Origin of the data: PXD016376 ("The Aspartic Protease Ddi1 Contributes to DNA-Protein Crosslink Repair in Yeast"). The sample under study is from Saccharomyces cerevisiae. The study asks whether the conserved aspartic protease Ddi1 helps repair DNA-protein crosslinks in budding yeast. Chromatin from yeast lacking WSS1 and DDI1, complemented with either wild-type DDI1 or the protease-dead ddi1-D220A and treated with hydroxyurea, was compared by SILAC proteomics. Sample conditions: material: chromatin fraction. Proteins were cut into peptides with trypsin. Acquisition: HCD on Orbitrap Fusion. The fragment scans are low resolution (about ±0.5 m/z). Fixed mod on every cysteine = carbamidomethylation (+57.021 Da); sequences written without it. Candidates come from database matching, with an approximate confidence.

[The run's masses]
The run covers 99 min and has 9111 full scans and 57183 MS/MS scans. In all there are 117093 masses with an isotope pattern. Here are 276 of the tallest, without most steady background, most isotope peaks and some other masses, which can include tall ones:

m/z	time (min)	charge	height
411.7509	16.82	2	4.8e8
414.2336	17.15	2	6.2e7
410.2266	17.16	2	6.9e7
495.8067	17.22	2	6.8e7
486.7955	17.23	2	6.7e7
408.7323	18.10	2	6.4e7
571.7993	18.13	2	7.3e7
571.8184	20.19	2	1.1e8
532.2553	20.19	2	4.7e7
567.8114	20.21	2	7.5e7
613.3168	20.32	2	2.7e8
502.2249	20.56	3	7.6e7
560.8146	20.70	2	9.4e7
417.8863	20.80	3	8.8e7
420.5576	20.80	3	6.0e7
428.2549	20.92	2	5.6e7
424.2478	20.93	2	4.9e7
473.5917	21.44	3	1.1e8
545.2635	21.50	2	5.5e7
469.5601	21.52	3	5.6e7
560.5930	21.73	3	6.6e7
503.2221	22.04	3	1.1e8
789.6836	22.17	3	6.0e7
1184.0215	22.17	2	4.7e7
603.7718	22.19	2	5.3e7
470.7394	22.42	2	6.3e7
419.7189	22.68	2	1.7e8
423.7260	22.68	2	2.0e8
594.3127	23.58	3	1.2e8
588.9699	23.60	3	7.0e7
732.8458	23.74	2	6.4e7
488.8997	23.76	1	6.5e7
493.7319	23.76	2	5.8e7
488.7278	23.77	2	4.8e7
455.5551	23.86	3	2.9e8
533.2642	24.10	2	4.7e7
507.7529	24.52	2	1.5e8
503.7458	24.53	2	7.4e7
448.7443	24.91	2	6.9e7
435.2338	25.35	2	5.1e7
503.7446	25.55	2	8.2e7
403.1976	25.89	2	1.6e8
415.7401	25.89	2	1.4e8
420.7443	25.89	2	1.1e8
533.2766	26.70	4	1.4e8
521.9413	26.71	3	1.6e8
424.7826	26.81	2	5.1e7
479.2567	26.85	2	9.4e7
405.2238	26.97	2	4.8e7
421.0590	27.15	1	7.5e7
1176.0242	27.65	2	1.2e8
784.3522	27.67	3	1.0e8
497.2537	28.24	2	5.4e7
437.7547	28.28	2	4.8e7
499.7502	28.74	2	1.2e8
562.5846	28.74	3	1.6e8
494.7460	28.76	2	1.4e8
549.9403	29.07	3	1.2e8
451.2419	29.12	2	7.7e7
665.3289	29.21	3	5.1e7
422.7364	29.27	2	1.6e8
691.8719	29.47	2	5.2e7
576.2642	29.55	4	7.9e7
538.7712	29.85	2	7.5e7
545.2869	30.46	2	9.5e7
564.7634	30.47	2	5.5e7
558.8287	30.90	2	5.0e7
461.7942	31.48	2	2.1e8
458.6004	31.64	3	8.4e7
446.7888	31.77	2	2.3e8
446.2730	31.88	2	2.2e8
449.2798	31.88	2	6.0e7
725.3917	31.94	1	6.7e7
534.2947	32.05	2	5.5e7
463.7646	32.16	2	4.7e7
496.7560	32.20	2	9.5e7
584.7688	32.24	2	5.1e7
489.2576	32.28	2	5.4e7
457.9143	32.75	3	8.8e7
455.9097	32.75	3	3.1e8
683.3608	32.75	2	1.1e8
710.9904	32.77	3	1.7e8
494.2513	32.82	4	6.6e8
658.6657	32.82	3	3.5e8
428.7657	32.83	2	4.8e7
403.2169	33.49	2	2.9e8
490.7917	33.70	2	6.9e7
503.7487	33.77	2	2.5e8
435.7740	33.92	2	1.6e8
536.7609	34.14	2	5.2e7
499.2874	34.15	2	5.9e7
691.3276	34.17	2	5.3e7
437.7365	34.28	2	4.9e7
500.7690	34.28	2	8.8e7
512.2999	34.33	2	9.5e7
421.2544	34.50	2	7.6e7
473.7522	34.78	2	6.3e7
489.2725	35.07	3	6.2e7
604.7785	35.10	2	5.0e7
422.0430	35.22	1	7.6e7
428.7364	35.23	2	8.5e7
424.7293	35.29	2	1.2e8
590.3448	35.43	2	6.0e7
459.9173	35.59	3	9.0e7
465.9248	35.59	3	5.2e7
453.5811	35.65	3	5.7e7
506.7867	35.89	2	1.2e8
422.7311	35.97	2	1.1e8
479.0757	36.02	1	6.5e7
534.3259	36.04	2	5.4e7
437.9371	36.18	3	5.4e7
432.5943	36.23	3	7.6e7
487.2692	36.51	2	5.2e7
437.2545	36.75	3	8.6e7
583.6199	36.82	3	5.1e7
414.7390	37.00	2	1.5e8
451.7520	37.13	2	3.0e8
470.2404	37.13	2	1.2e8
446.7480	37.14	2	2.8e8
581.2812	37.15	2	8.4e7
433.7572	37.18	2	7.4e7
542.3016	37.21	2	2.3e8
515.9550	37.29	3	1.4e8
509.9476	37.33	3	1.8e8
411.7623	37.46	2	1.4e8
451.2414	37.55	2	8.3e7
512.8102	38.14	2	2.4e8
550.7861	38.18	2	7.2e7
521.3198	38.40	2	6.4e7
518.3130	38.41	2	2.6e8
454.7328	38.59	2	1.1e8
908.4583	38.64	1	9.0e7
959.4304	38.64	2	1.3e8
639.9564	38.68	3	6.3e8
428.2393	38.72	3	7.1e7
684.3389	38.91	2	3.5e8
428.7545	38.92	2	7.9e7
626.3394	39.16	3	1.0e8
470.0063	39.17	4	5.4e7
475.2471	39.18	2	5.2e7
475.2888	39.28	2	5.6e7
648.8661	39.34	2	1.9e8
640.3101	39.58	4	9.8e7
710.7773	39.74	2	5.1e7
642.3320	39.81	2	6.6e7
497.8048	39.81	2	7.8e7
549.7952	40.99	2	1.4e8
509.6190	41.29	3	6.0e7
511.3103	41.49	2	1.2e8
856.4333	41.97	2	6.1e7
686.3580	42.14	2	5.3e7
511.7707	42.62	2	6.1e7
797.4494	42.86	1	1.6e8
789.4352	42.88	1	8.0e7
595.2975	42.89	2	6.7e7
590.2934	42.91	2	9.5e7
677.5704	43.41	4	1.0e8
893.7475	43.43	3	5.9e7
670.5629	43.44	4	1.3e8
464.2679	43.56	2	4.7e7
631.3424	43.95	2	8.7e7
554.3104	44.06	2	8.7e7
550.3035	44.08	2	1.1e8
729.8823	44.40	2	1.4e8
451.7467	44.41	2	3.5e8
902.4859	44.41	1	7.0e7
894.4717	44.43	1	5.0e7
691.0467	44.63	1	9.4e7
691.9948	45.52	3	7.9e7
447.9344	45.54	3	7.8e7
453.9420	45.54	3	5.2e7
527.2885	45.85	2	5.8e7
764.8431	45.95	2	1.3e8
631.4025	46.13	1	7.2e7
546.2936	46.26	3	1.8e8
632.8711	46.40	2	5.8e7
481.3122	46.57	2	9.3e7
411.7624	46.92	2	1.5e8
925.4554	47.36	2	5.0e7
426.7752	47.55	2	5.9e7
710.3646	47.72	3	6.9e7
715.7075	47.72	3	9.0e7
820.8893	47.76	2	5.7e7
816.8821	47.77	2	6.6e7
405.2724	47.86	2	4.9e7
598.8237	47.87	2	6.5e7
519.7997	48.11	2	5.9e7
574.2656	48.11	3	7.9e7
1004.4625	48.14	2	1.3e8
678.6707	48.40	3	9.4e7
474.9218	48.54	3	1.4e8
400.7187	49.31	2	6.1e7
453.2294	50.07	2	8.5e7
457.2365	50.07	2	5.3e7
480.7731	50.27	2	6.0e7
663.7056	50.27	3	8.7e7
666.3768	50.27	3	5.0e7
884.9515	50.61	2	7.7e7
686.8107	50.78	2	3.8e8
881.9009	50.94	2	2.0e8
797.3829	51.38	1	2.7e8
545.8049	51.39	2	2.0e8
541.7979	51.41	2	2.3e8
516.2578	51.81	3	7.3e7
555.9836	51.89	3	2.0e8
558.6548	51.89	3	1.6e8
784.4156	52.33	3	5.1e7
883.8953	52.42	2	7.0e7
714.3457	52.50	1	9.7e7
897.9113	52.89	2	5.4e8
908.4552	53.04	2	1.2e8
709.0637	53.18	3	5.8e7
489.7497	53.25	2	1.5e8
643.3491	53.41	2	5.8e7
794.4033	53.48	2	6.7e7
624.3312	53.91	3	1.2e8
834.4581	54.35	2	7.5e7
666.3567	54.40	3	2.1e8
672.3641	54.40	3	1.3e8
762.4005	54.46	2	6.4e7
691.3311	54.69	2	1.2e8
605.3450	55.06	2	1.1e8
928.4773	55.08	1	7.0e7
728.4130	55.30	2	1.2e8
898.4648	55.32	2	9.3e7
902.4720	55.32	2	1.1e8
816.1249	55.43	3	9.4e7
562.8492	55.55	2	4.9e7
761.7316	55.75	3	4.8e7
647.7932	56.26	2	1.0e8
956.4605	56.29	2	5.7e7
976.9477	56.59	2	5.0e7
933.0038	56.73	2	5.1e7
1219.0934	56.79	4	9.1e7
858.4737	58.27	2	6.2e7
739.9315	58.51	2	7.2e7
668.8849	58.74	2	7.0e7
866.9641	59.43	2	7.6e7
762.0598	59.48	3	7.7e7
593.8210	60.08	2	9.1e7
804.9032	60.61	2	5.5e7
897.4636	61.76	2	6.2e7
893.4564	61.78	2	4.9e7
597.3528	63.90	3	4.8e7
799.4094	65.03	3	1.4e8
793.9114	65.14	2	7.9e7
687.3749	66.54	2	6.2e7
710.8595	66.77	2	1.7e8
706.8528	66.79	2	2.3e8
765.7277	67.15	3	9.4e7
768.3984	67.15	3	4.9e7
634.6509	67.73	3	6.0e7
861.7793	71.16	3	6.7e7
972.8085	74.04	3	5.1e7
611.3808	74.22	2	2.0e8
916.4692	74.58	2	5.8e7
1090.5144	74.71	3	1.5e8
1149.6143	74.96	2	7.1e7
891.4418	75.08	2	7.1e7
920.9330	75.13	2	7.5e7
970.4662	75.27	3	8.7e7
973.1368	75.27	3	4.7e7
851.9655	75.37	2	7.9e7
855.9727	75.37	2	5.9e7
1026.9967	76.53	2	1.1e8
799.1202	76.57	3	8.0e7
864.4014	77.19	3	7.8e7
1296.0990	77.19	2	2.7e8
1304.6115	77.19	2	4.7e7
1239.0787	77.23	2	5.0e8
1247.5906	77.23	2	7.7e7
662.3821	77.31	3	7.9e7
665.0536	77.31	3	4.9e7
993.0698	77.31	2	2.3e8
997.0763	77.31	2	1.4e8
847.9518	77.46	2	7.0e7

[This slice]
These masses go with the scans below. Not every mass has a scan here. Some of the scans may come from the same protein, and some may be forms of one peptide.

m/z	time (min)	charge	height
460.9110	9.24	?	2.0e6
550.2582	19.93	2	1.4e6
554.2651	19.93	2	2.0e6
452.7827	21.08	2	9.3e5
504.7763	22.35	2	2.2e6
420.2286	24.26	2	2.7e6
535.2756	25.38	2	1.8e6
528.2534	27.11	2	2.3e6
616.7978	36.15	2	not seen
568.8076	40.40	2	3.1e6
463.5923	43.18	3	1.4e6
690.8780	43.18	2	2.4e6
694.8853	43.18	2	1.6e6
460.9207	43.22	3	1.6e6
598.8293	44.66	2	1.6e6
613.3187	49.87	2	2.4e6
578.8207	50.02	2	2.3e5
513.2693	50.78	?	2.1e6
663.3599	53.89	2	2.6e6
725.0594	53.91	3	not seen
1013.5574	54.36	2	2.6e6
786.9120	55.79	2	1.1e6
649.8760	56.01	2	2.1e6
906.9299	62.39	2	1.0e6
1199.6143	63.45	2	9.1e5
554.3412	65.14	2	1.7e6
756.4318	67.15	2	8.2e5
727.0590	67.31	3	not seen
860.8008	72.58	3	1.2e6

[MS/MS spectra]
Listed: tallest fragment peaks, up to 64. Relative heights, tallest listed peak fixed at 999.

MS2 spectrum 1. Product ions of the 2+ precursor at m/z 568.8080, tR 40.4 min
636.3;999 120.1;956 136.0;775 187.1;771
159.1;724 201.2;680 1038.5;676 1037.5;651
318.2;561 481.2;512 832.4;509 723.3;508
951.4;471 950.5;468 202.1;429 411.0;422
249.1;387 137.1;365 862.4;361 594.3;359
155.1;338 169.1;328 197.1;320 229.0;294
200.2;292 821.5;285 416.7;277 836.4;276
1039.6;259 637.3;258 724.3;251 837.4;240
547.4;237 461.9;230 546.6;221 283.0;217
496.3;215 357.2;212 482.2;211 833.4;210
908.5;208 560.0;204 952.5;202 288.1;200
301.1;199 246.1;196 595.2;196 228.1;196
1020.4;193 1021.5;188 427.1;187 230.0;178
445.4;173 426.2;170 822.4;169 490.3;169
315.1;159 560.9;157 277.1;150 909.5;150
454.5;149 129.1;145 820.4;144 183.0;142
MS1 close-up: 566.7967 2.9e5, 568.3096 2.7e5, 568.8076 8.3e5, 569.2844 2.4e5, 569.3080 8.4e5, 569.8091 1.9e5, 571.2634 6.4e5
First choice: VSNLEIYYK[Label:13C(6)15N(2)] (99%)
Ion assignments: Imm-Y at 136.0; y1 at 155.1; a2 at 159.1; b2-H2O at 169.1; b2 at 187.1; b3-H2O at 283.0; b3 at 301.1; y2 at 318.2; y3 at 481.2; y3 13C at 482.2; parent-H2O++ at 560.0; y4 at 594.3; y5 at 723.3; y5 13C at 724.3; y6 at 836.4; y7 at 950.5; y8-NH3 at 1020.4; y8 at 1037.5

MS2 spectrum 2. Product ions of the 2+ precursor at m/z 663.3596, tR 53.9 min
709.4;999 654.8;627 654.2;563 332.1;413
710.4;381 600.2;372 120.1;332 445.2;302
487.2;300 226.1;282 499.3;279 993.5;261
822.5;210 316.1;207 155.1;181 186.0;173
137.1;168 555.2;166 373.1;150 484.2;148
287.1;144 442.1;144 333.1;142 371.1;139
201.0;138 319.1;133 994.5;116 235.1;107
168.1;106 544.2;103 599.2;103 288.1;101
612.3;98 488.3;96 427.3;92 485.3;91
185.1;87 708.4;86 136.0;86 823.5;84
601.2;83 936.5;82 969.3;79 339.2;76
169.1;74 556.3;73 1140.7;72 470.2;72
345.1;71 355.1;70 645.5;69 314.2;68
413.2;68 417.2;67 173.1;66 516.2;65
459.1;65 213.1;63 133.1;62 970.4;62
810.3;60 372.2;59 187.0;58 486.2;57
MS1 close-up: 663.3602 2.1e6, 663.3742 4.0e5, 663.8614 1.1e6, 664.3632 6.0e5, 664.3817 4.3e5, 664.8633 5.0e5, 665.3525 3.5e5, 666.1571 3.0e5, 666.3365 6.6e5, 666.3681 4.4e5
First choice: QGFGNLPICIAK[Label:13C(6)15N(2)] (99%)
Ion assignments: Imm-F at 120.1; y1-H2O at 137.1; y1 at 155.1; b2-H2O at 168.1; b2 at 186.0; y2 at 226.1; b3-NH3 at 316.1; b3 at 333.1; y3 at 339.2; y6++ at 355.1; b4-NH3 at 373.1; b5-NH3 at 487.2; b5-NH3 13C at 488.3; y4 at 499.3; b6-H2O or y11++ at 599.2; b6-NH3 at 600.2; b6-NH3 13C at 601.2; y5 at 612.3; parent-H2O++ at 654.2; y6 at 709.4; y6 13C at 710.4; b8-NH3 at 810.3; y7 at 822.5; y7 13C at 823.5; y8 at 936.5; b9-H2O at 969.3; y9 at 993.5; y9 13C at 994.5; y10 at 1140.7

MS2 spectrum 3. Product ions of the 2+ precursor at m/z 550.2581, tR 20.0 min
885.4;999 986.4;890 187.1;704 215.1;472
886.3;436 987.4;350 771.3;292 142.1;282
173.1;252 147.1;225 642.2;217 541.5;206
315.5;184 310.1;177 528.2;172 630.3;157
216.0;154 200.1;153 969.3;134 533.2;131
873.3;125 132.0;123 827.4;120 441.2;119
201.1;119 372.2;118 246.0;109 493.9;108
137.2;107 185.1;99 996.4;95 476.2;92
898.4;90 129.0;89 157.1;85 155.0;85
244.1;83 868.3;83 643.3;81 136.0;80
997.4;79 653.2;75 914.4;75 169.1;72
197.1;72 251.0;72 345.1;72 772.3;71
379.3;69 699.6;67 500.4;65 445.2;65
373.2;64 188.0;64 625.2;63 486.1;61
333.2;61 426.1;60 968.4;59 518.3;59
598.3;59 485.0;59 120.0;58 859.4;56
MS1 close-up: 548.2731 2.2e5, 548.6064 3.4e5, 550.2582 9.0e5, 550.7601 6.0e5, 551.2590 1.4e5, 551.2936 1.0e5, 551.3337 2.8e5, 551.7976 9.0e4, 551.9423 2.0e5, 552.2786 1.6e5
First choice: ITNENSMYK (99%)
Ion assignments: y1-H2O at 129.0; Imm-Y at 136.0; y1 at 147.1; a2 at 187.1; b2-H2O at 197.1; b2 at 215.1; y2 at 310.1; y3 at 441.2; y8++ at 493.9; y4 at 528.2; parent-H2O++ at 541.5; y5-NH3 at 625.2; y5 at 642.2; y5 13C at 643.3; y6 at 771.3; y7-NH3 at 868.3; y7 at 885.4; y7 13C at 886.3; y8-H2O at 968.4; y8-NH3 at 969.3; y8 at 986.4; y8 13C at 987.4

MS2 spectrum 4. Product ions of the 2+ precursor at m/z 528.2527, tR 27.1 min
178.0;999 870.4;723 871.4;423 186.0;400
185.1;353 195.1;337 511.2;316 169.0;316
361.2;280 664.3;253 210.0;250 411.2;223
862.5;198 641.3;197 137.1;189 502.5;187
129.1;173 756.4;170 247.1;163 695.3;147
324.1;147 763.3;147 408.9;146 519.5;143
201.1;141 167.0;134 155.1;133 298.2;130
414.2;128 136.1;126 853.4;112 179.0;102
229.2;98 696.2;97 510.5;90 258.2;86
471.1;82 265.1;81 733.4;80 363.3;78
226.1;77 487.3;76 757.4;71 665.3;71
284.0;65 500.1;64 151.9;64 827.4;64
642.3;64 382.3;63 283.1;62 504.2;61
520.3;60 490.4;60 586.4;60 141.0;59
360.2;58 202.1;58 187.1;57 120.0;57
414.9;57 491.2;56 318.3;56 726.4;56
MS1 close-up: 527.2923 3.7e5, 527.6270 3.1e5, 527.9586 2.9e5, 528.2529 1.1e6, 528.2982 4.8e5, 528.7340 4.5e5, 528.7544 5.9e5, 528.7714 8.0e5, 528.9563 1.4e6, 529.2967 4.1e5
First choice: GQNDDDLIR[Label:13C(6)15N(4)] (99%)
Ion assignments: y1-H2O at 167.0; b2-NH3 at 169.0; y1 at 185.1; b2 at 186.0; b3-NH3 at 283.1; y2 at 298.2; y3 at 411.2; y5 at 641.3; y5 13C at 642.3; y6 at 756.4; y6 13C at 757.4; y7-NH3 or b8-H2O at 853.4; y7 at 870.4

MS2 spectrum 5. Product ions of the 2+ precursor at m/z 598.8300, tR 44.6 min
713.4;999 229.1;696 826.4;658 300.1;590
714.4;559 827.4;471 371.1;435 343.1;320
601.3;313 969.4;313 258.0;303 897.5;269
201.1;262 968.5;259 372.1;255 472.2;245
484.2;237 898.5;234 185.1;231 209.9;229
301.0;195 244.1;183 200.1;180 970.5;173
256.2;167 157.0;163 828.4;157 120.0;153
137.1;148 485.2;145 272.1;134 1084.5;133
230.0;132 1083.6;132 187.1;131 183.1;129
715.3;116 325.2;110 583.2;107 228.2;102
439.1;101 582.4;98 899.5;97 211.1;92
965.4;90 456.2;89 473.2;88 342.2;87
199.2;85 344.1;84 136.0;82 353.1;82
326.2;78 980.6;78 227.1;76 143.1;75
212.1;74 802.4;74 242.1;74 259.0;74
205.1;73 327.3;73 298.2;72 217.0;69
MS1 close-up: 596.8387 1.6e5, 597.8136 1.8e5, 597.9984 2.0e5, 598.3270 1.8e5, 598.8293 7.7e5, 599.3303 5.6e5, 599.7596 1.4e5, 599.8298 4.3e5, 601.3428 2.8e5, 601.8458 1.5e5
First choice: LDAALLQEASR[Label:13C(6)15N(4)] (99%)
Ion assignments: y1 at 185.1; a2 at 201.1; b2 at 229.1; y2 or a3 at 272.1; b3 at 300.1; y3-H2O at 325.2; y3 at 343.1; b4-H2O at 353.1; b4 at 371.1; a5 at 456.2; y4 at 472.2; y4 13C at 473.2; b5 at 484.2; y5-NH3 at 583.2; y6 at 713.4; y6 13C at 714.4; y7 at 826.4; y8 at 897.5; y9 at 968.5; y10 at 1083.6

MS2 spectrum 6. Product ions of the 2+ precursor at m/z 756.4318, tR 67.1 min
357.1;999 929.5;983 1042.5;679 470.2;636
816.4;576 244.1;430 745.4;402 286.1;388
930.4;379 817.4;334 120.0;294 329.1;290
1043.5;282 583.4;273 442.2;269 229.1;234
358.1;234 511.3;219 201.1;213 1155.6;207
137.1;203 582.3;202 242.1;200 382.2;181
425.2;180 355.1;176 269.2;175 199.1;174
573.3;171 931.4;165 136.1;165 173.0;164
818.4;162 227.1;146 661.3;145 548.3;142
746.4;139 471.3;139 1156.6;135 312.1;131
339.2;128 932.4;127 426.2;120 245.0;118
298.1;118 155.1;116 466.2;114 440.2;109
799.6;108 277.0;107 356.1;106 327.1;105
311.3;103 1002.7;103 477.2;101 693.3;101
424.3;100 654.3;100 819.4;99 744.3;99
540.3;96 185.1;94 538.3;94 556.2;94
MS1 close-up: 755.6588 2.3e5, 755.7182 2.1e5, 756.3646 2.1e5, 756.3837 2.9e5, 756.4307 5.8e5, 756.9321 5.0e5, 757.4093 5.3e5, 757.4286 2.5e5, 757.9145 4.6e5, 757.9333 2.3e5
First choice: IDGALILAYAELNK[Label:13C(6)15N(2)] (99%)
Ion assignments: Imm-Y at 136.1; y1-H2O at 137.1; y1 at 155.1; a2 at 201.1; b2 at 229.1; y2 at 269.2; b3 at 286.1; a4 at 329.1; b4-H2O at 339.2; b4 at 357.1; b4 13C at 358.1; y3 at 382.2; a5 at 442.2; b5 at 470.2; b5 13C at 471.3; y4 at 511.3; y5 at 582.3; b6 at 583.4; y6 at 745.4; y6 13C at 746.4; y7 at 816.4; y7 13C at 817.4; y8 at 929.5; y9 at 1042.5; y9 13C at 1043.5; y10 at 1155.6; y10 13C at 1156.6

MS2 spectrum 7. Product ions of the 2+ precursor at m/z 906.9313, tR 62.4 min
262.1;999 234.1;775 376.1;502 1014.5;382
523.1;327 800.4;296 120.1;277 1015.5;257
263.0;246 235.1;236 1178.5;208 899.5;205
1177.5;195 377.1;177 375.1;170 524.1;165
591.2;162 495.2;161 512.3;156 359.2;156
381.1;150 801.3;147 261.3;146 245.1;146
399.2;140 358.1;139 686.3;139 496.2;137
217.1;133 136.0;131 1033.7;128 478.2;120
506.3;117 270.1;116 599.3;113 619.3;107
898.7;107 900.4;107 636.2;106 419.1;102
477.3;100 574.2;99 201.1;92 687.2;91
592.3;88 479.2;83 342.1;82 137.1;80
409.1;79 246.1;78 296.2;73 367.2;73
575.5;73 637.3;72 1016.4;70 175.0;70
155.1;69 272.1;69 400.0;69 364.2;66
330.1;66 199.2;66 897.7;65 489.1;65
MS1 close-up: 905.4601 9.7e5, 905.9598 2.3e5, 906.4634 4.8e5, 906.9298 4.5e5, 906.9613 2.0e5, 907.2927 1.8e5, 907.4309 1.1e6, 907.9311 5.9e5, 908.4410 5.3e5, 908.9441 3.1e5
First choice: NFNFLYDVNSSIEDK[Label:13C(6)15N(2)] (99%)
Ion assignments: Imm-F at 120.1; Imm-Y at 136.0; y1 at 155.1; a2 at 234.1; b2-NH3 at 245.1; b2 at 262.1; y2 at 270.1; b3-H2O at 358.1; b3-NH3 at 359.2; b3 at 376.1; b3 13C at 377.1; y3-H2O at 381.1; y3 at 399.2; a4 or y4-NH3 at 495.2; b4-NH3 at 506.3; y4 at 512.3; b4 at 523.1; y5 at 599.3; b5-NH3 at 619.3; b5 at 636.2; y6 at 686.3; y7 at 800.4; y7 13C at 801.3; parent-H2O++ at 897.7; y8 at 899.5; y8 13C at 900.4; y9 at 1014.5; y9 13C at 1015.5; y10 at 1177.5

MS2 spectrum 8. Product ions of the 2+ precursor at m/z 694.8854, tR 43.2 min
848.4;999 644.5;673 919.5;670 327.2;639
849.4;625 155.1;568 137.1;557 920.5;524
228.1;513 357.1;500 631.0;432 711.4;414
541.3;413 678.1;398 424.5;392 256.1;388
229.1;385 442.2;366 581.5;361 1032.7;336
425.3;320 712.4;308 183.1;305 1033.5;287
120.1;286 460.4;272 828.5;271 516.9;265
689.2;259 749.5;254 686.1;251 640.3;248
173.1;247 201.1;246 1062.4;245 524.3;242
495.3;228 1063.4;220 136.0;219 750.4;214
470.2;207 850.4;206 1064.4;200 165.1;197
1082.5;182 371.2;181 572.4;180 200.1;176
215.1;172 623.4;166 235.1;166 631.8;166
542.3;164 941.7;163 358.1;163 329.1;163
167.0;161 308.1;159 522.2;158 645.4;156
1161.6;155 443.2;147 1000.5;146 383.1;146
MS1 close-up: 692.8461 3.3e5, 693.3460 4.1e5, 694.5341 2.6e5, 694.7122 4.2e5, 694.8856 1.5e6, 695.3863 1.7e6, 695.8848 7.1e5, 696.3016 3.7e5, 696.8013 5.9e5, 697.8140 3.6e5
First choice: GAVELAHAVVDATK[Label:13C(6)15N(2)] (99%)
Ion assignments: y1-H2O at 137.1; y1 at 155.1; a3 at 200.1; b3 at 228.1; y2 at 256.1; y3 at 327.2; a4 at 329.1; b4 at 357.1; b4 13C at 358.1; y4 at 442.2; y4 13C at 443.2; y9++ at 460.4; b5 at 470.2; y10++ at 516.9; y5 or b6 at 541.3; y11-H2O++ at 572.4; y11++ at 581.5; y6-NH3 at 623.4; y12++ at 631.0; y6 at 640.3; parent-H2O++ at 686.1; y7 at 711.4; b8 at 749.5; y8 at 848.4; y8 13C at 849.4; y9 at 919.5; y10 at 1032.7; b11 at 1062.4; y11 at 1161.6

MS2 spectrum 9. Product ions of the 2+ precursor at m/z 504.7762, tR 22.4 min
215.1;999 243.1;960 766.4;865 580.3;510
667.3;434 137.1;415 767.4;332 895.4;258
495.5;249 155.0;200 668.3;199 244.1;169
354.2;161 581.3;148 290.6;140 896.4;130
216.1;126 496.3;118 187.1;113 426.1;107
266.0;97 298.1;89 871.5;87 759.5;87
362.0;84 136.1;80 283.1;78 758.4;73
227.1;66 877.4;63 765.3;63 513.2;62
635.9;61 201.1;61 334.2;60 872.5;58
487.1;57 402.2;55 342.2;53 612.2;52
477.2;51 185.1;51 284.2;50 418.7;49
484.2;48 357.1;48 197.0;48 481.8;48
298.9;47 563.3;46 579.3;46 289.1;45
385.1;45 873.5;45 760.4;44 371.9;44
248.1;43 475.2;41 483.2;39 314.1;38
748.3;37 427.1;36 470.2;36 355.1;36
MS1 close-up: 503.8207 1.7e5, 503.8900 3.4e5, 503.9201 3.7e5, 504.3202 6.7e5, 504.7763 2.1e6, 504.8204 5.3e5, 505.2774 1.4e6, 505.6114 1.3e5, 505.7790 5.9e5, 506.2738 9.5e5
First choice: IEVSPEAQK[Label:13C(6)15N(2)] (99%)
Ion assignments: y1-H2O at 137.1; y1 at 155.0; a2 at 215.1; b2 at 243.1; y2-NH3 at 266.0; y2 at 283.1; y5++ at 290.6; a3 at 314.1; y6++ at 334.2; b3 at 342.2; y3 at 354.2; y3 13C at 355.1; y4 at 483.2; y5-NH3 at 563.3; y5 at 580.3; y5 13C at 581.3; y6 at 667.3; y6 13C at 668.3; y7-H2O at 748.3; y7 at 766.4; y7 13C at 767.4; y8-H2O at 877.4; y8 at 895.4; y8 13C at 896.4

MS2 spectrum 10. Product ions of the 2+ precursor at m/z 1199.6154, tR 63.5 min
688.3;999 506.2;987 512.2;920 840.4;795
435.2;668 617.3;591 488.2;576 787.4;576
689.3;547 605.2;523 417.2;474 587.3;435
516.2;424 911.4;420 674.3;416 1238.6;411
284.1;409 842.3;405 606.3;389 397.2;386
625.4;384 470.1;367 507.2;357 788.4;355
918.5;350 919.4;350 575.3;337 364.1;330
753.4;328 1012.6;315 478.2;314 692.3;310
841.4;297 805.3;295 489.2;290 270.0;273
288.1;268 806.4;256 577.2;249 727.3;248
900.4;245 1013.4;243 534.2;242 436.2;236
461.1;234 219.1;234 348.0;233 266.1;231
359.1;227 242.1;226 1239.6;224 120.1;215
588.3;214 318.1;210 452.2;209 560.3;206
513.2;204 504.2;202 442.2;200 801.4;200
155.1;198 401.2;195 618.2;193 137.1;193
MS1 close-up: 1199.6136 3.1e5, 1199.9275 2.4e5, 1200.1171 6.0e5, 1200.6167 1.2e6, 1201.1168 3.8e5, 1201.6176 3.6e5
First choice: ASEFAVSLLQNPETASQIDIEK[Label:13C(6)15N(2)] (99%)
Ion assignments: Imm-F at 120.1; y1-H2O at 137.1; y1 at 155.1; y2-H2O at 266.1; b3-H2O at 270.0; y2 at 284.1; b3 at 288.1; y3 at 397.2; b4-H2O at 417.2; b4 at 435.2; b4 13C at 436.2; a5 at 478.2; b5-H2O at 488.2; b5 at 506.2; b5 13C at 507.2; y4 at 512.2; y4 13C at 513.2; a6 at 577.2; b6-H2O at 587.3; b6-H2O 13C at 588.3; b6 at 605.2; y5 at 625.4; b7-H2O at 674.3; b7 at 692.3; y6 at 753.4; b8-H2O at 787.4; b8-H2O 13C at 788.4; b8 at 805.3; y7 at 840.4; y7 13C at 841.4; b9-H2O at 900.4; y8 at 911.4; b9 at 918.5; y9 at 1012.6; y9 13C at 1013.4; y11 at 1238.6

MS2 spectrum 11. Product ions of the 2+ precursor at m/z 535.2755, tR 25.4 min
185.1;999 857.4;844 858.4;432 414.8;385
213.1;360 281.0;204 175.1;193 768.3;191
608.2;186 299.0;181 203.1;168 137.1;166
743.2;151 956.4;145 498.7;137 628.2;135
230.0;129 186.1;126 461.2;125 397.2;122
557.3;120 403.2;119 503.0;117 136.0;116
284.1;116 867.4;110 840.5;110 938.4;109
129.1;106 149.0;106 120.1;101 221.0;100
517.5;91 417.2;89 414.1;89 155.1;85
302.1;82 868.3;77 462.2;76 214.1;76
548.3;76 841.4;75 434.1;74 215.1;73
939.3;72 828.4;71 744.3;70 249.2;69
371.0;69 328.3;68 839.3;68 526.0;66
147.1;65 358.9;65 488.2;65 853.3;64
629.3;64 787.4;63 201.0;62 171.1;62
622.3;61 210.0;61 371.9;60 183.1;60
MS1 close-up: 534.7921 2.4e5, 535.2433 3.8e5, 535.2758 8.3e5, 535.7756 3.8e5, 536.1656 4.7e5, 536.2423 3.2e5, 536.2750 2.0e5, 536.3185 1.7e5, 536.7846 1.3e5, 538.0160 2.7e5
First choice: LVNDACIEK[Label:13C(6)15N(2)] (99%)
Ion assignments: y1-H2O at 137.1; y1 at 155.1; a2 at 185.1; b2 at 213.1; y2 at 284.1; y3 at 397.2; y4 at 557.3; y5 at 628.2; y5 13C at 629.3; y6 at 743.2; y6 13C at 744.3; b7-H2O at 768.3; y7-H2O at 839.3; y7 at 857.4; y7 13C at 858.4; y8-H2O at 938.4; y8 at 956.4

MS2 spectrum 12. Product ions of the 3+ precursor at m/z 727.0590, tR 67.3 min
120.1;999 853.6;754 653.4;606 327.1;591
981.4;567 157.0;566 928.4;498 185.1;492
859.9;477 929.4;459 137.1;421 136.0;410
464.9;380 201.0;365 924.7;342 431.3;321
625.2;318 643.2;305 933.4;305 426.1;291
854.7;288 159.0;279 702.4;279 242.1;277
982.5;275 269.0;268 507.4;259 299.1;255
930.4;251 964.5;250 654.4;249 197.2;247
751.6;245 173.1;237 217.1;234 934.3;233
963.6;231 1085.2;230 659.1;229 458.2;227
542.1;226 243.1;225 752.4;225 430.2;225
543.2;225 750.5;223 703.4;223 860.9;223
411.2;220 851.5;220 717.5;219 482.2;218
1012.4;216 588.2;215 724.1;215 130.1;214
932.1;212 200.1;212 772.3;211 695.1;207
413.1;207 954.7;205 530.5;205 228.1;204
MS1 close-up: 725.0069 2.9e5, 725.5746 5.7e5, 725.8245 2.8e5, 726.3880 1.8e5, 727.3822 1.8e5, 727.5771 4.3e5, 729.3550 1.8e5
First choice: ALMDNNIQANIQTVVQVATK[Label:13C(6)15N(2)] (99%)
Ion assignments: y1-H2O at 137.1; a2 at 157.0; b2 at 185.1; y3 at 327.1; b4-H2O at 413.1; y4 at 426.1; b4 at 431.3; y6 at 653.4; y6 13C at 654.4; b6 at 659.1; b7 at 772.3; y8 at 853.6; y8 13C at 854.7; y9-H2O at 963.6; y9-NH3 at 964.5; y9 at 981.4; y9 13C at 982.5

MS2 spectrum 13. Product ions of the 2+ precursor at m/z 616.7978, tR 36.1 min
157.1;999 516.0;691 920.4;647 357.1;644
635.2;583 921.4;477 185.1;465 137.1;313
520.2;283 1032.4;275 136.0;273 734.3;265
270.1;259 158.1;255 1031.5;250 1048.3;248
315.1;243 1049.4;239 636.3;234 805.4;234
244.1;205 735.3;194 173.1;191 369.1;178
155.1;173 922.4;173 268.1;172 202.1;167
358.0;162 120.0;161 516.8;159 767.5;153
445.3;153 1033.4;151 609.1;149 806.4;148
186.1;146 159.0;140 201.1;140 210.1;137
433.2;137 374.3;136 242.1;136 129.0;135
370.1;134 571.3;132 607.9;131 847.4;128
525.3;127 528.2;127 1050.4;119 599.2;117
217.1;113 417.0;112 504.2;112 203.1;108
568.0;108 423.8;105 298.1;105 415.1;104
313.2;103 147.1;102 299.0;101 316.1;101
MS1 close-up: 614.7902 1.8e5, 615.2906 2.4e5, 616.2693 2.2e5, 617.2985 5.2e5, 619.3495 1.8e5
First choice: ALQDAVDSYDK[Label:13C(6)15N(2)] (99%)
Ion assignments: Imm-Y at 136.0; y1-H2O at 137.1; y1 at 155.1; a2 at 157.1; b2 at 185.1; y2 at 270.1; b3 at 313.2; y3 at 433.2; y4 at 520.2; parent-H2O++ at 607.9; y5 at 635.2; y5 13C at 636.3; y6 at 734.3; y7 at 805.4; y7 13C at 806.4; y8 at 920.4; y8 13C at 921.4; y9 at 1048.3

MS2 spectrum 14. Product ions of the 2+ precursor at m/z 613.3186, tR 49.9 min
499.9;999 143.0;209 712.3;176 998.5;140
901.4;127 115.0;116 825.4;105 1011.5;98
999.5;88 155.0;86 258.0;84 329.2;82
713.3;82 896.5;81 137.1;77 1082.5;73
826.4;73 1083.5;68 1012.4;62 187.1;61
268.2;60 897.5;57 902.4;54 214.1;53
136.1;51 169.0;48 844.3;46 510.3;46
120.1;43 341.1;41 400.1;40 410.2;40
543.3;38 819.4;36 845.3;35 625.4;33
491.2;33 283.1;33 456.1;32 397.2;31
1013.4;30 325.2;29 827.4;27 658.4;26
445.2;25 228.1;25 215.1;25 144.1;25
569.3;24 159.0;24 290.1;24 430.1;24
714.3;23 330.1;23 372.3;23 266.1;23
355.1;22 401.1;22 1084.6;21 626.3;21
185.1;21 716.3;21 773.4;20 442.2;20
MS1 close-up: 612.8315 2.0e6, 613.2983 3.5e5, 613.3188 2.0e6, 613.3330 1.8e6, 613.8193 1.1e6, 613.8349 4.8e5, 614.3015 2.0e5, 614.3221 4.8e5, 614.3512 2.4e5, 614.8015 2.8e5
First choice: GGLPGADDLFQK[Label:13C(6)15N(2)] (99%)
Ion assignments: b2 at 115.0; Imm-F at 120.1; y1-H2O at 137.1; y1 at 155.0; b3 at 228.1; y2-NH3 at 266.1; y2 at 283.1; b4 at 325.2; y3 at 430.1; y9++ at 499.9; y4 at 543.3; y5 at 658.4; y6 at 773.4; y7 at 844.3; y8 at 901.4; y8 13C at 902.4; y9 at 998.5; y9 13C at 999.5

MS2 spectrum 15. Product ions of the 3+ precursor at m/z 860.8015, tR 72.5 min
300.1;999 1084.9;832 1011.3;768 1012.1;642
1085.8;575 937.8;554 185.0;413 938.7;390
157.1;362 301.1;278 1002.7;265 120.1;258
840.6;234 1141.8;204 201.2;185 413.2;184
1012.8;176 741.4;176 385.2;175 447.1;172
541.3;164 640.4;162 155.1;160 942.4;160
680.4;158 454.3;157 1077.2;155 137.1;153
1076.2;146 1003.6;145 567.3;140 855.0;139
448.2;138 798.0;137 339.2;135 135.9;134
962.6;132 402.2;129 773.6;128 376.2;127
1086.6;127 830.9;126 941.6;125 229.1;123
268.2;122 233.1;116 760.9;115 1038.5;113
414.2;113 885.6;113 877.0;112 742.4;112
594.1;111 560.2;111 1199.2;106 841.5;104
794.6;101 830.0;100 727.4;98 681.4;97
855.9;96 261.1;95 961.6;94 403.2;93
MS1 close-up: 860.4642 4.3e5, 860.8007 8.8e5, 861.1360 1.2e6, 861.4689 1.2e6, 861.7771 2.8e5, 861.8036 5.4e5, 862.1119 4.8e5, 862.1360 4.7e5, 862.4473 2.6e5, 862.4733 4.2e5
First choice: IADLFFSQNHIQQGTSLLLDALK[Label:13C(6)15N(2)] (99%)
Ion assignments: Imm-F at 120.1; y1-H2O at 137.1; y1 at 155.1; a2 at 157.1; b2 at 185.0; y2 at 268.2; b3 at 300.1; y3 at 339.2; a4 at 385.2; b4 at 413.2; y4 at 454.3; b5 at 560.2; y5 at 567.3; y6 at 680.4; y15++ at 830.0; parent-H2O+++ at 855.0; y17++ at 937.8; y18++ at 1011.3; y10 at 1038.5; y19++ at 1084.9

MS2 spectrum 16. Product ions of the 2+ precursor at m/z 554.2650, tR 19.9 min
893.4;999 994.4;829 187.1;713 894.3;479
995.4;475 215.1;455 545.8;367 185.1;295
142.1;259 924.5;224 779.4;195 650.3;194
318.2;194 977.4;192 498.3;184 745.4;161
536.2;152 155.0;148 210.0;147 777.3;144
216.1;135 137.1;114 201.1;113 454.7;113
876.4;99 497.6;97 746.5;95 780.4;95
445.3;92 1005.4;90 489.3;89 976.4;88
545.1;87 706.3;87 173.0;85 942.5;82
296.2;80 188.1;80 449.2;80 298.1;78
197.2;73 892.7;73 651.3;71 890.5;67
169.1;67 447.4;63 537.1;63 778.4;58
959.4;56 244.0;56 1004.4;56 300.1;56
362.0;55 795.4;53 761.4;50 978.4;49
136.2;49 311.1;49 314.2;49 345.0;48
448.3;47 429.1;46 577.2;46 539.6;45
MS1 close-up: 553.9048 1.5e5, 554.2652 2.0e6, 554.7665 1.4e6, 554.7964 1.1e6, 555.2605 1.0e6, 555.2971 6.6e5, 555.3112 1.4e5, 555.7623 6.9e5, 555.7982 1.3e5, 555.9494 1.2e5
Against scan 3, this peptide measures about 8.01 Da heavier. Shared peaks include scan 3's b2. Moved by the same mass: that scan's y1 to 155.0, y2 to 318.2, y3 to 449.2, y4 to 536.2, y5 to 650.3.
First choice: ITNENSMYK[Label:13C(6)15N(2)] (99%)
Ion assignments: Imm-Y at 136.2; y1-H2O at 137.1; y1 at 155.0; a2 at 187.1; b2-H2O at 197.2; b2 at 215.1; y2-H2O at 300.1; b3-H2O at 311.1; y2 at 318.2; y7++ at 447.4; y3 at 449.2; y4 at 536.2; y4 13C at 537.1; parent-H2O++ at 545.1; y5 at 650.3; y5 13C at 651.3; y6-H2O at 761.4; y6 at 779.4; y6 13C at 780.4; y7-NH3 at 876.4; y7 at 893.4; y7 13C at 894.3; y8-H2O at 976.4; y8-NH3 at 977.4; y8-NH3 13C at 978.4; y8 at 994.4; y8 13C at 995.4

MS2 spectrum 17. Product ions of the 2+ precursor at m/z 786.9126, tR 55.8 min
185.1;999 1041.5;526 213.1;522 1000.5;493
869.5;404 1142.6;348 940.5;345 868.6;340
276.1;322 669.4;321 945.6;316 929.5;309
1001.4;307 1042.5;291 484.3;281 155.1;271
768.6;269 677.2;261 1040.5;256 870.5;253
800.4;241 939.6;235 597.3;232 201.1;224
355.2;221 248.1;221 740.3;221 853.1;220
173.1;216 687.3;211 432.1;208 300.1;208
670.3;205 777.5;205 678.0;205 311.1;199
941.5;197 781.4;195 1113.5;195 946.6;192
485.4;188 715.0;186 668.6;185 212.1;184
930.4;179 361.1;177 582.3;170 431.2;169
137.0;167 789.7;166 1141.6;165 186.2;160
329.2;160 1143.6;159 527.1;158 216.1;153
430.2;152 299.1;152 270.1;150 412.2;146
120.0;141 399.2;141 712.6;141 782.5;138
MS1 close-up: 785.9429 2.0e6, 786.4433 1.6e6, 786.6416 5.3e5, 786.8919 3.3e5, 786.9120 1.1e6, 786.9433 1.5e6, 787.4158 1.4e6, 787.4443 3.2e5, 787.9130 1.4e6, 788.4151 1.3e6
First choice: VISCLAELQQFEK[Label:13C(6)15N(2)] (99%)
Ion assignments: Imm-F at 120.0; y1-H2O at 137.0; y1 at 155.1; a2 at 185.1; b2 at 213.1; b3 at 300.1; y3 at 431.2; a4 at 432.1; y5-H2O at 669.4; y5 at 687.3; y6 at 800.4; y7 at 929.5; y7 13C at 930.4; y8 at 1000.5; y8 13C at 1001.4; y9 at 1113.5; b10 at 1142.6; b10 13C at 1143.6

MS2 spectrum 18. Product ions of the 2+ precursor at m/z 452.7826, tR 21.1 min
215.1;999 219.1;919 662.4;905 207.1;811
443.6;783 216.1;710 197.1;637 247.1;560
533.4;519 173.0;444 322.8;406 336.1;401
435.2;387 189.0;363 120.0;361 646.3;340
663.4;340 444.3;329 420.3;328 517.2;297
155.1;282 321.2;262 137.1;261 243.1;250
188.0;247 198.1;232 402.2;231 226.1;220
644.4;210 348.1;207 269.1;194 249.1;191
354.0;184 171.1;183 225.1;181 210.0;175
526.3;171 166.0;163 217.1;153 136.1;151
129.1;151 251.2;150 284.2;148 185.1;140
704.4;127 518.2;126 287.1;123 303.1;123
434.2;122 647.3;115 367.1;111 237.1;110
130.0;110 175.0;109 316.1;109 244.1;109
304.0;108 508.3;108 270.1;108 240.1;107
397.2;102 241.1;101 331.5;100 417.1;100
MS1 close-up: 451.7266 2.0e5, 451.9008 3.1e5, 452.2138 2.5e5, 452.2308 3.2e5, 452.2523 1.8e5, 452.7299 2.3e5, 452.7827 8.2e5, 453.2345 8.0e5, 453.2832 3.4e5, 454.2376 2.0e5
First choice: EIER[Label:13C(6)15N(4)]IVK[Label:13C(6)15N(2)] (90%)
Ion assignments: y1-H2O at 137.1; y1 at 155.1; a2 at 215.1; b2-H2O at 225.1; b2 at 243.1; b3-H2O at 354.0; y3 at 367.1; parent-H2O++ at 443.6; y4 at 533.4; y5 at 662.4; y5 13C at 663.4

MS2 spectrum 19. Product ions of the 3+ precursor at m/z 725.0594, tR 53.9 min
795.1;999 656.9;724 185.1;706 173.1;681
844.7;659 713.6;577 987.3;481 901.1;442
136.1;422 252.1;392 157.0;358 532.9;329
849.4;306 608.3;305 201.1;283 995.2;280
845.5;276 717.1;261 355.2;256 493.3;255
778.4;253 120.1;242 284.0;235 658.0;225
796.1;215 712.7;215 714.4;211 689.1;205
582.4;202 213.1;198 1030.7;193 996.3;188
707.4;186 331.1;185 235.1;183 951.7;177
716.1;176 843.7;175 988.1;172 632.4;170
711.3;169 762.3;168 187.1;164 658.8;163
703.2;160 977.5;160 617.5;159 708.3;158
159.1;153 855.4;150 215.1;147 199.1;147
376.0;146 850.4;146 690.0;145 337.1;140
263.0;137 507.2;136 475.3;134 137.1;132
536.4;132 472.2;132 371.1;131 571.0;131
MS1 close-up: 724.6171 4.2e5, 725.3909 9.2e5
First choice: LASTLVYLGDYQAAVDTAR[Label:13C(6)15N(4)]K[Label:13C(6)15N(2)] (99%)
Ion assignments: Imm-Y at 136.1; a2 at 157.0; b2 at 185.1; b4-H2O at 355.2; y4-H2O at 475.3; y4 at 493.3; y10++ at 571.0; y5 at 608.3; y12++ at 656.9; y6 at 707.4; y13++ at 713.6; y7 at 778.4; y14++ at 795.1; y15++ at 844.7; y8 at 849.4; y8 13C at 850.4; y16++ at 901.1; y17++ at 951.7; y9 at 977.5; y18++ at 995.2; y19++ at 1030.7

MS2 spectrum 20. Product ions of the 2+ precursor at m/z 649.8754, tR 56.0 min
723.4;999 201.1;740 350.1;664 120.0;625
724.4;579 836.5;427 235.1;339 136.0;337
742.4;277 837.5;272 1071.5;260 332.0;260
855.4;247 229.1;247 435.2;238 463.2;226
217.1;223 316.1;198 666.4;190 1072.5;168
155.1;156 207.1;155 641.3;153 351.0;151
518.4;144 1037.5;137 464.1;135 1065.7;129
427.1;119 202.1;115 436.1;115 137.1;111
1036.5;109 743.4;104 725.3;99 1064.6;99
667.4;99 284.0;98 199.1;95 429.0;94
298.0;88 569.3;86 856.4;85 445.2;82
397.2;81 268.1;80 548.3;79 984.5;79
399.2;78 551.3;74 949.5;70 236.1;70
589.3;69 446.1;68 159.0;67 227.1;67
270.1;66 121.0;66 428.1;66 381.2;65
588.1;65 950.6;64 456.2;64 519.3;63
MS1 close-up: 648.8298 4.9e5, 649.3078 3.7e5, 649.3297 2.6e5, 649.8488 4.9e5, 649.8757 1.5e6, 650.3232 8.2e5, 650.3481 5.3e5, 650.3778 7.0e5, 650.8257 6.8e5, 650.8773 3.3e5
First choice: FSDLIGPSTLIK[Label:13C(6)15N(2)] (99%)
Ion assignments: y1 at 155.1; a2 at 207.1; b2-H2O at 217.1; b2 at 235.1; y2 at 268.1; b3 at 350.1; b3 13C at 351.0; y3 at 381.2; a4 at 435.2; b4-H2O at 445.2; b4 at 463.2; a5 at 548.3; y5-H2O at 551.3; y5 at 569.3; y6 at 666.4; y6 13C at 667.4; y7 at 723.4; y7 13C at 724.4; y8 at 836.5; y8 13C at 837.5; y9 at 949.5; y10 at 1064.6

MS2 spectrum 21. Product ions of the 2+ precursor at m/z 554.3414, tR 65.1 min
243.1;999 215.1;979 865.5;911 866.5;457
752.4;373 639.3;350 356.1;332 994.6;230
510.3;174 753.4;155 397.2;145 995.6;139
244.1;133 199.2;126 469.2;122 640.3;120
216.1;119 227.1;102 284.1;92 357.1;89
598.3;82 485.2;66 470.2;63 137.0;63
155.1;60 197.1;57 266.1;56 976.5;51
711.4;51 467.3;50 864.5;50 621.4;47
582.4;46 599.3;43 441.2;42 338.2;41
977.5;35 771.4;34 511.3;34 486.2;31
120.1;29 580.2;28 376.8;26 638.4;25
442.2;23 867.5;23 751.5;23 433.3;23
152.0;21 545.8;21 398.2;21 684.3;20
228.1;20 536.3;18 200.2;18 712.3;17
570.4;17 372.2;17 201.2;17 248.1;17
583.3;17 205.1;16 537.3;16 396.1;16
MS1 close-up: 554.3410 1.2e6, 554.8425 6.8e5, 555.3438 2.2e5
First choice: LELIELLEK[Label:13C(6)15N(2)] (99%)
Ion assignments: y1-H2O at 137.0; y1 at 155.1; a2 at 215.1; b2 at 243.1; y2-H2O at 266.1; y2 at 284.1; b3-H2O at 338.2; b3 at 356.1; b3 13C at 357.1; y6++ at 376.8; y3 at 397.2; y3 13C at 398.2; y7++ at 433.3; b4 at 469.2; y4 at 510.3; y4 13C at 511.3; b5-H2O at 580.2; b5 at 598.3; b5 13C at 599.3; y5-H2O at 621.4; y5 at 639.3; y5 13C at 640.3; b6 at 711.4; b6 13C at 712.3; y6 at 752.4; y6 13C at 753.4; y7 at 865.5; y7 13C at 866.5; y8-H2O at 976.5; y8 at 994.6; y8 13C at 995.6

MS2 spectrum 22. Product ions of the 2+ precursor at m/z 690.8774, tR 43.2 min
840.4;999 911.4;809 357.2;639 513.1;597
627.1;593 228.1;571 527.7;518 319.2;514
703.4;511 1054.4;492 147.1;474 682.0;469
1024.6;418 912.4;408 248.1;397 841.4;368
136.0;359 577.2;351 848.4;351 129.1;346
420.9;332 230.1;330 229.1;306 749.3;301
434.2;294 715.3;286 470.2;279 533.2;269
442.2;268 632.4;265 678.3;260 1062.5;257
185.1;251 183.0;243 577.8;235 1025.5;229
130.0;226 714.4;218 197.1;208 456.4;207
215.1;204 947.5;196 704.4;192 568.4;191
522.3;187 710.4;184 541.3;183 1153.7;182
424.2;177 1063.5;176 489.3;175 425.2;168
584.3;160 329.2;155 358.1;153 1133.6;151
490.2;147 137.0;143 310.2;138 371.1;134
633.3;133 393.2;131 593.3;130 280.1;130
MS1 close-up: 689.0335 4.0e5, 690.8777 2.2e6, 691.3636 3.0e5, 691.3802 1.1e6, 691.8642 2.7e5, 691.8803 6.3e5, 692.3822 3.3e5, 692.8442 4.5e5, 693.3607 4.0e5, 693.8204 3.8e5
Compared with scan 8, the neutral mass is about 8.02 Da lighter. The peaks in common include scan 8's b3, b4, b5, b8 and b11. Moved by the same mass: scan 8's y1 to 147.1, y2 to 248.1, y3 to 319.2, y4 to 434.2, y6 to 632.4.
First choice: GAVELAHAVVDATK (99%)
Ion assignments: b2 at 129.1; y1 at 147.1; b3 at 228.1; y2 at 248.1; y3 at 319.2; a4 at 329.2; b4 at 357.2; b4 13C at 358.1; y8++ at 420.9; y4 at 434.2; a5 at 442.2; y9++ at 456.4; b5 at 470.2; y10++ at 513.1; y5 at 533.2; b6 at 541.3; y11++ at 577.2; y12++ at 627.1; y6 at 632.4; y6 13C at 633.3; b7 at 678.3; parent-H2O++ at 682.0; y7 at 703.4; y7 13C at 704.4; b8 at 749.3; y8 at 840.4; y8 13C at 841.4; b9 at 848.4; y9 at 911.4; y9 13C at 912.4; b10 at 947.5; y10 at 1024.6; y10 13C at 1025.5; b11 at 1062.5; b11 13C at 1063.5; b12 at 1133.6; y11 at 1153.7

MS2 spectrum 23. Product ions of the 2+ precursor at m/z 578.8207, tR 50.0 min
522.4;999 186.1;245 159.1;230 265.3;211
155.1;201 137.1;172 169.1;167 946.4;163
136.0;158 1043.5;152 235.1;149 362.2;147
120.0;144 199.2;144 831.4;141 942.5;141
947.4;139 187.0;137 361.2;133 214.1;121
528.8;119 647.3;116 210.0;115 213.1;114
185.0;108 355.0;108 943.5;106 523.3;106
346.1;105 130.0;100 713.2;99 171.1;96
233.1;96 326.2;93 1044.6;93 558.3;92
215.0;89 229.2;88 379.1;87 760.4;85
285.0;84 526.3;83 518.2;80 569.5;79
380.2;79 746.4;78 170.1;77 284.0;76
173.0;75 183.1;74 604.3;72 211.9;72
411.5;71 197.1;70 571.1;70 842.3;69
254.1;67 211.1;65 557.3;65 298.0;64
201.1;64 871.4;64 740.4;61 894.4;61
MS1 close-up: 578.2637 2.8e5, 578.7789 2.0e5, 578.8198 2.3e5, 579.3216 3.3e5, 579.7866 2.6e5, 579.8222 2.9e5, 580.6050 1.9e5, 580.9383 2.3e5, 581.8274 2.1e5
First choice: IPDAIESYIK[Label:13C(6)15N(2)] (99%)
Ion assignments: Imm-Y at 136.0; y1-H2O at 137.1; y1 at 155.1; a2 at 183.1; b2 at 211.1; a3 at 298.0; b3 at 326.2; b4-H2O at 379.1; y4 at 518.2; y9++ at 522.4; y5 at 647.3; y6 at 760.4; y7 at 831.4; b8-H2O at 871.4; y8 at 946.4; y9 at 1043.5; y9 13C at 1044.6

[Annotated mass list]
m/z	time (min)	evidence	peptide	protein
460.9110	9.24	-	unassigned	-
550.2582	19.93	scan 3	ITNENSMYK	CHC1
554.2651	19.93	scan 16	ITNENSMYK[Label:13C(6)15N(2)]	CHC1
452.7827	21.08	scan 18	EIER[Label:13C(6)15N(4)]IVK[Label:13C(6)15N(2)]	CHC1
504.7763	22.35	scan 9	IEVSPEAQK[Label:13C(6)15N(2)]	MIS1
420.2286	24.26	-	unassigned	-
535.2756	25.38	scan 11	LVNDACIEK[Label:13C(6)15N(2)]	CHC1
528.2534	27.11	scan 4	GQNDDDLIR[Label:13C(6)15N(4)]	CHC1
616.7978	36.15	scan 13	ALQDAVDSYDK[Label:13C(6)15N(2)]	CHC1
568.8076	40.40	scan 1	VSNLEIYYK[Label:13C(6)15N(2)]	CHC1
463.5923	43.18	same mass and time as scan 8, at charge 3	GAVELAHAVVDATK[Label:13C(6)15N(2)]	MIS1
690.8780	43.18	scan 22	GAVELAHAVVDATK	MIS1
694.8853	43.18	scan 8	GAVELAHAVVDATK[Label:13C(6)15N(2)]	MIS1
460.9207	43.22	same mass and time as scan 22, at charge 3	GAVELAHAVVDATK	MIS1
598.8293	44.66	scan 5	LDAALLQEASR[Label:13C(6)15N(4)]	SWP1
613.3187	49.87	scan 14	GGLPGADDLFQK[Label:13C(6)15N(2)]	CHC1
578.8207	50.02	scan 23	IPDAIESYIK[Label:13C(6)15N(2)]	CHC1
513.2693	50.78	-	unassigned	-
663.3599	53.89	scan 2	QGFGNLPICIAK[Label:13C(6)15N(2)]	MIS1 (or a close relative)
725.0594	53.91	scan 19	LASTLVYLGDYQAAVDTAR[Label:13C(6)15N(4)]K[Label:13C(6)15N(2)]	CHC1
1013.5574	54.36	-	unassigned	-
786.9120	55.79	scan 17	VISCLAELQQFEK[Label:13C(6)15N(2)]	CHC1
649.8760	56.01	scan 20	FSDLIGPSTLIK[Label:13C(6)15N(2)]	CHC1
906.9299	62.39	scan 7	NFNFLYDVNSSIEDK[Label:13C(6)15N(2)]	MIS1
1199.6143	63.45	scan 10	ASEFAVSLLQNPETASQIDIEK[Label:13C(6)15N(2)]	CHC1
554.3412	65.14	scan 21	LELIELLEK[Label:13C(6)15N(2)]	CHC1
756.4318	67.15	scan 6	IDGALILAYAELNK[Label:13C(6)15N(2)]	CHC1
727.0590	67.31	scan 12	ALMDNNIQANIQTVVQVATK[Label:13C(6)15N(2)]	CHC1
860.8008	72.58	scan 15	IADLFFSQNHIQQGTSLLLDALK[Label:13C(6)15N(2)]	CHC1

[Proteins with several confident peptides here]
- Scans 1, 3, 4, 6, 10, 11, 12, 13, 14, 15, 16, 17, 18, 19, 20, 21 and 23: 16 peptides of Clathrin heavy chain (CHC1, P22137). These scans cover residues 361-372, 492-504, 533-577, 675-706, 749-755, 930-947, 1008-1016, 1127-1136, 1175-1188, 1233-1252, 1261-1269, 1404-1412 and 1485-1495 of its 1653 residues.
- Scans 2, 7, 8, 9 and 22: 4 peptides of C-1-tetrahydrofolate synthase, mitochondrial (MIS1, P09440). These scans cover residues 835-848, 852-866, 880-888 and 896-907 of its 975 residues. 1 of the peptides could also come from a close relative.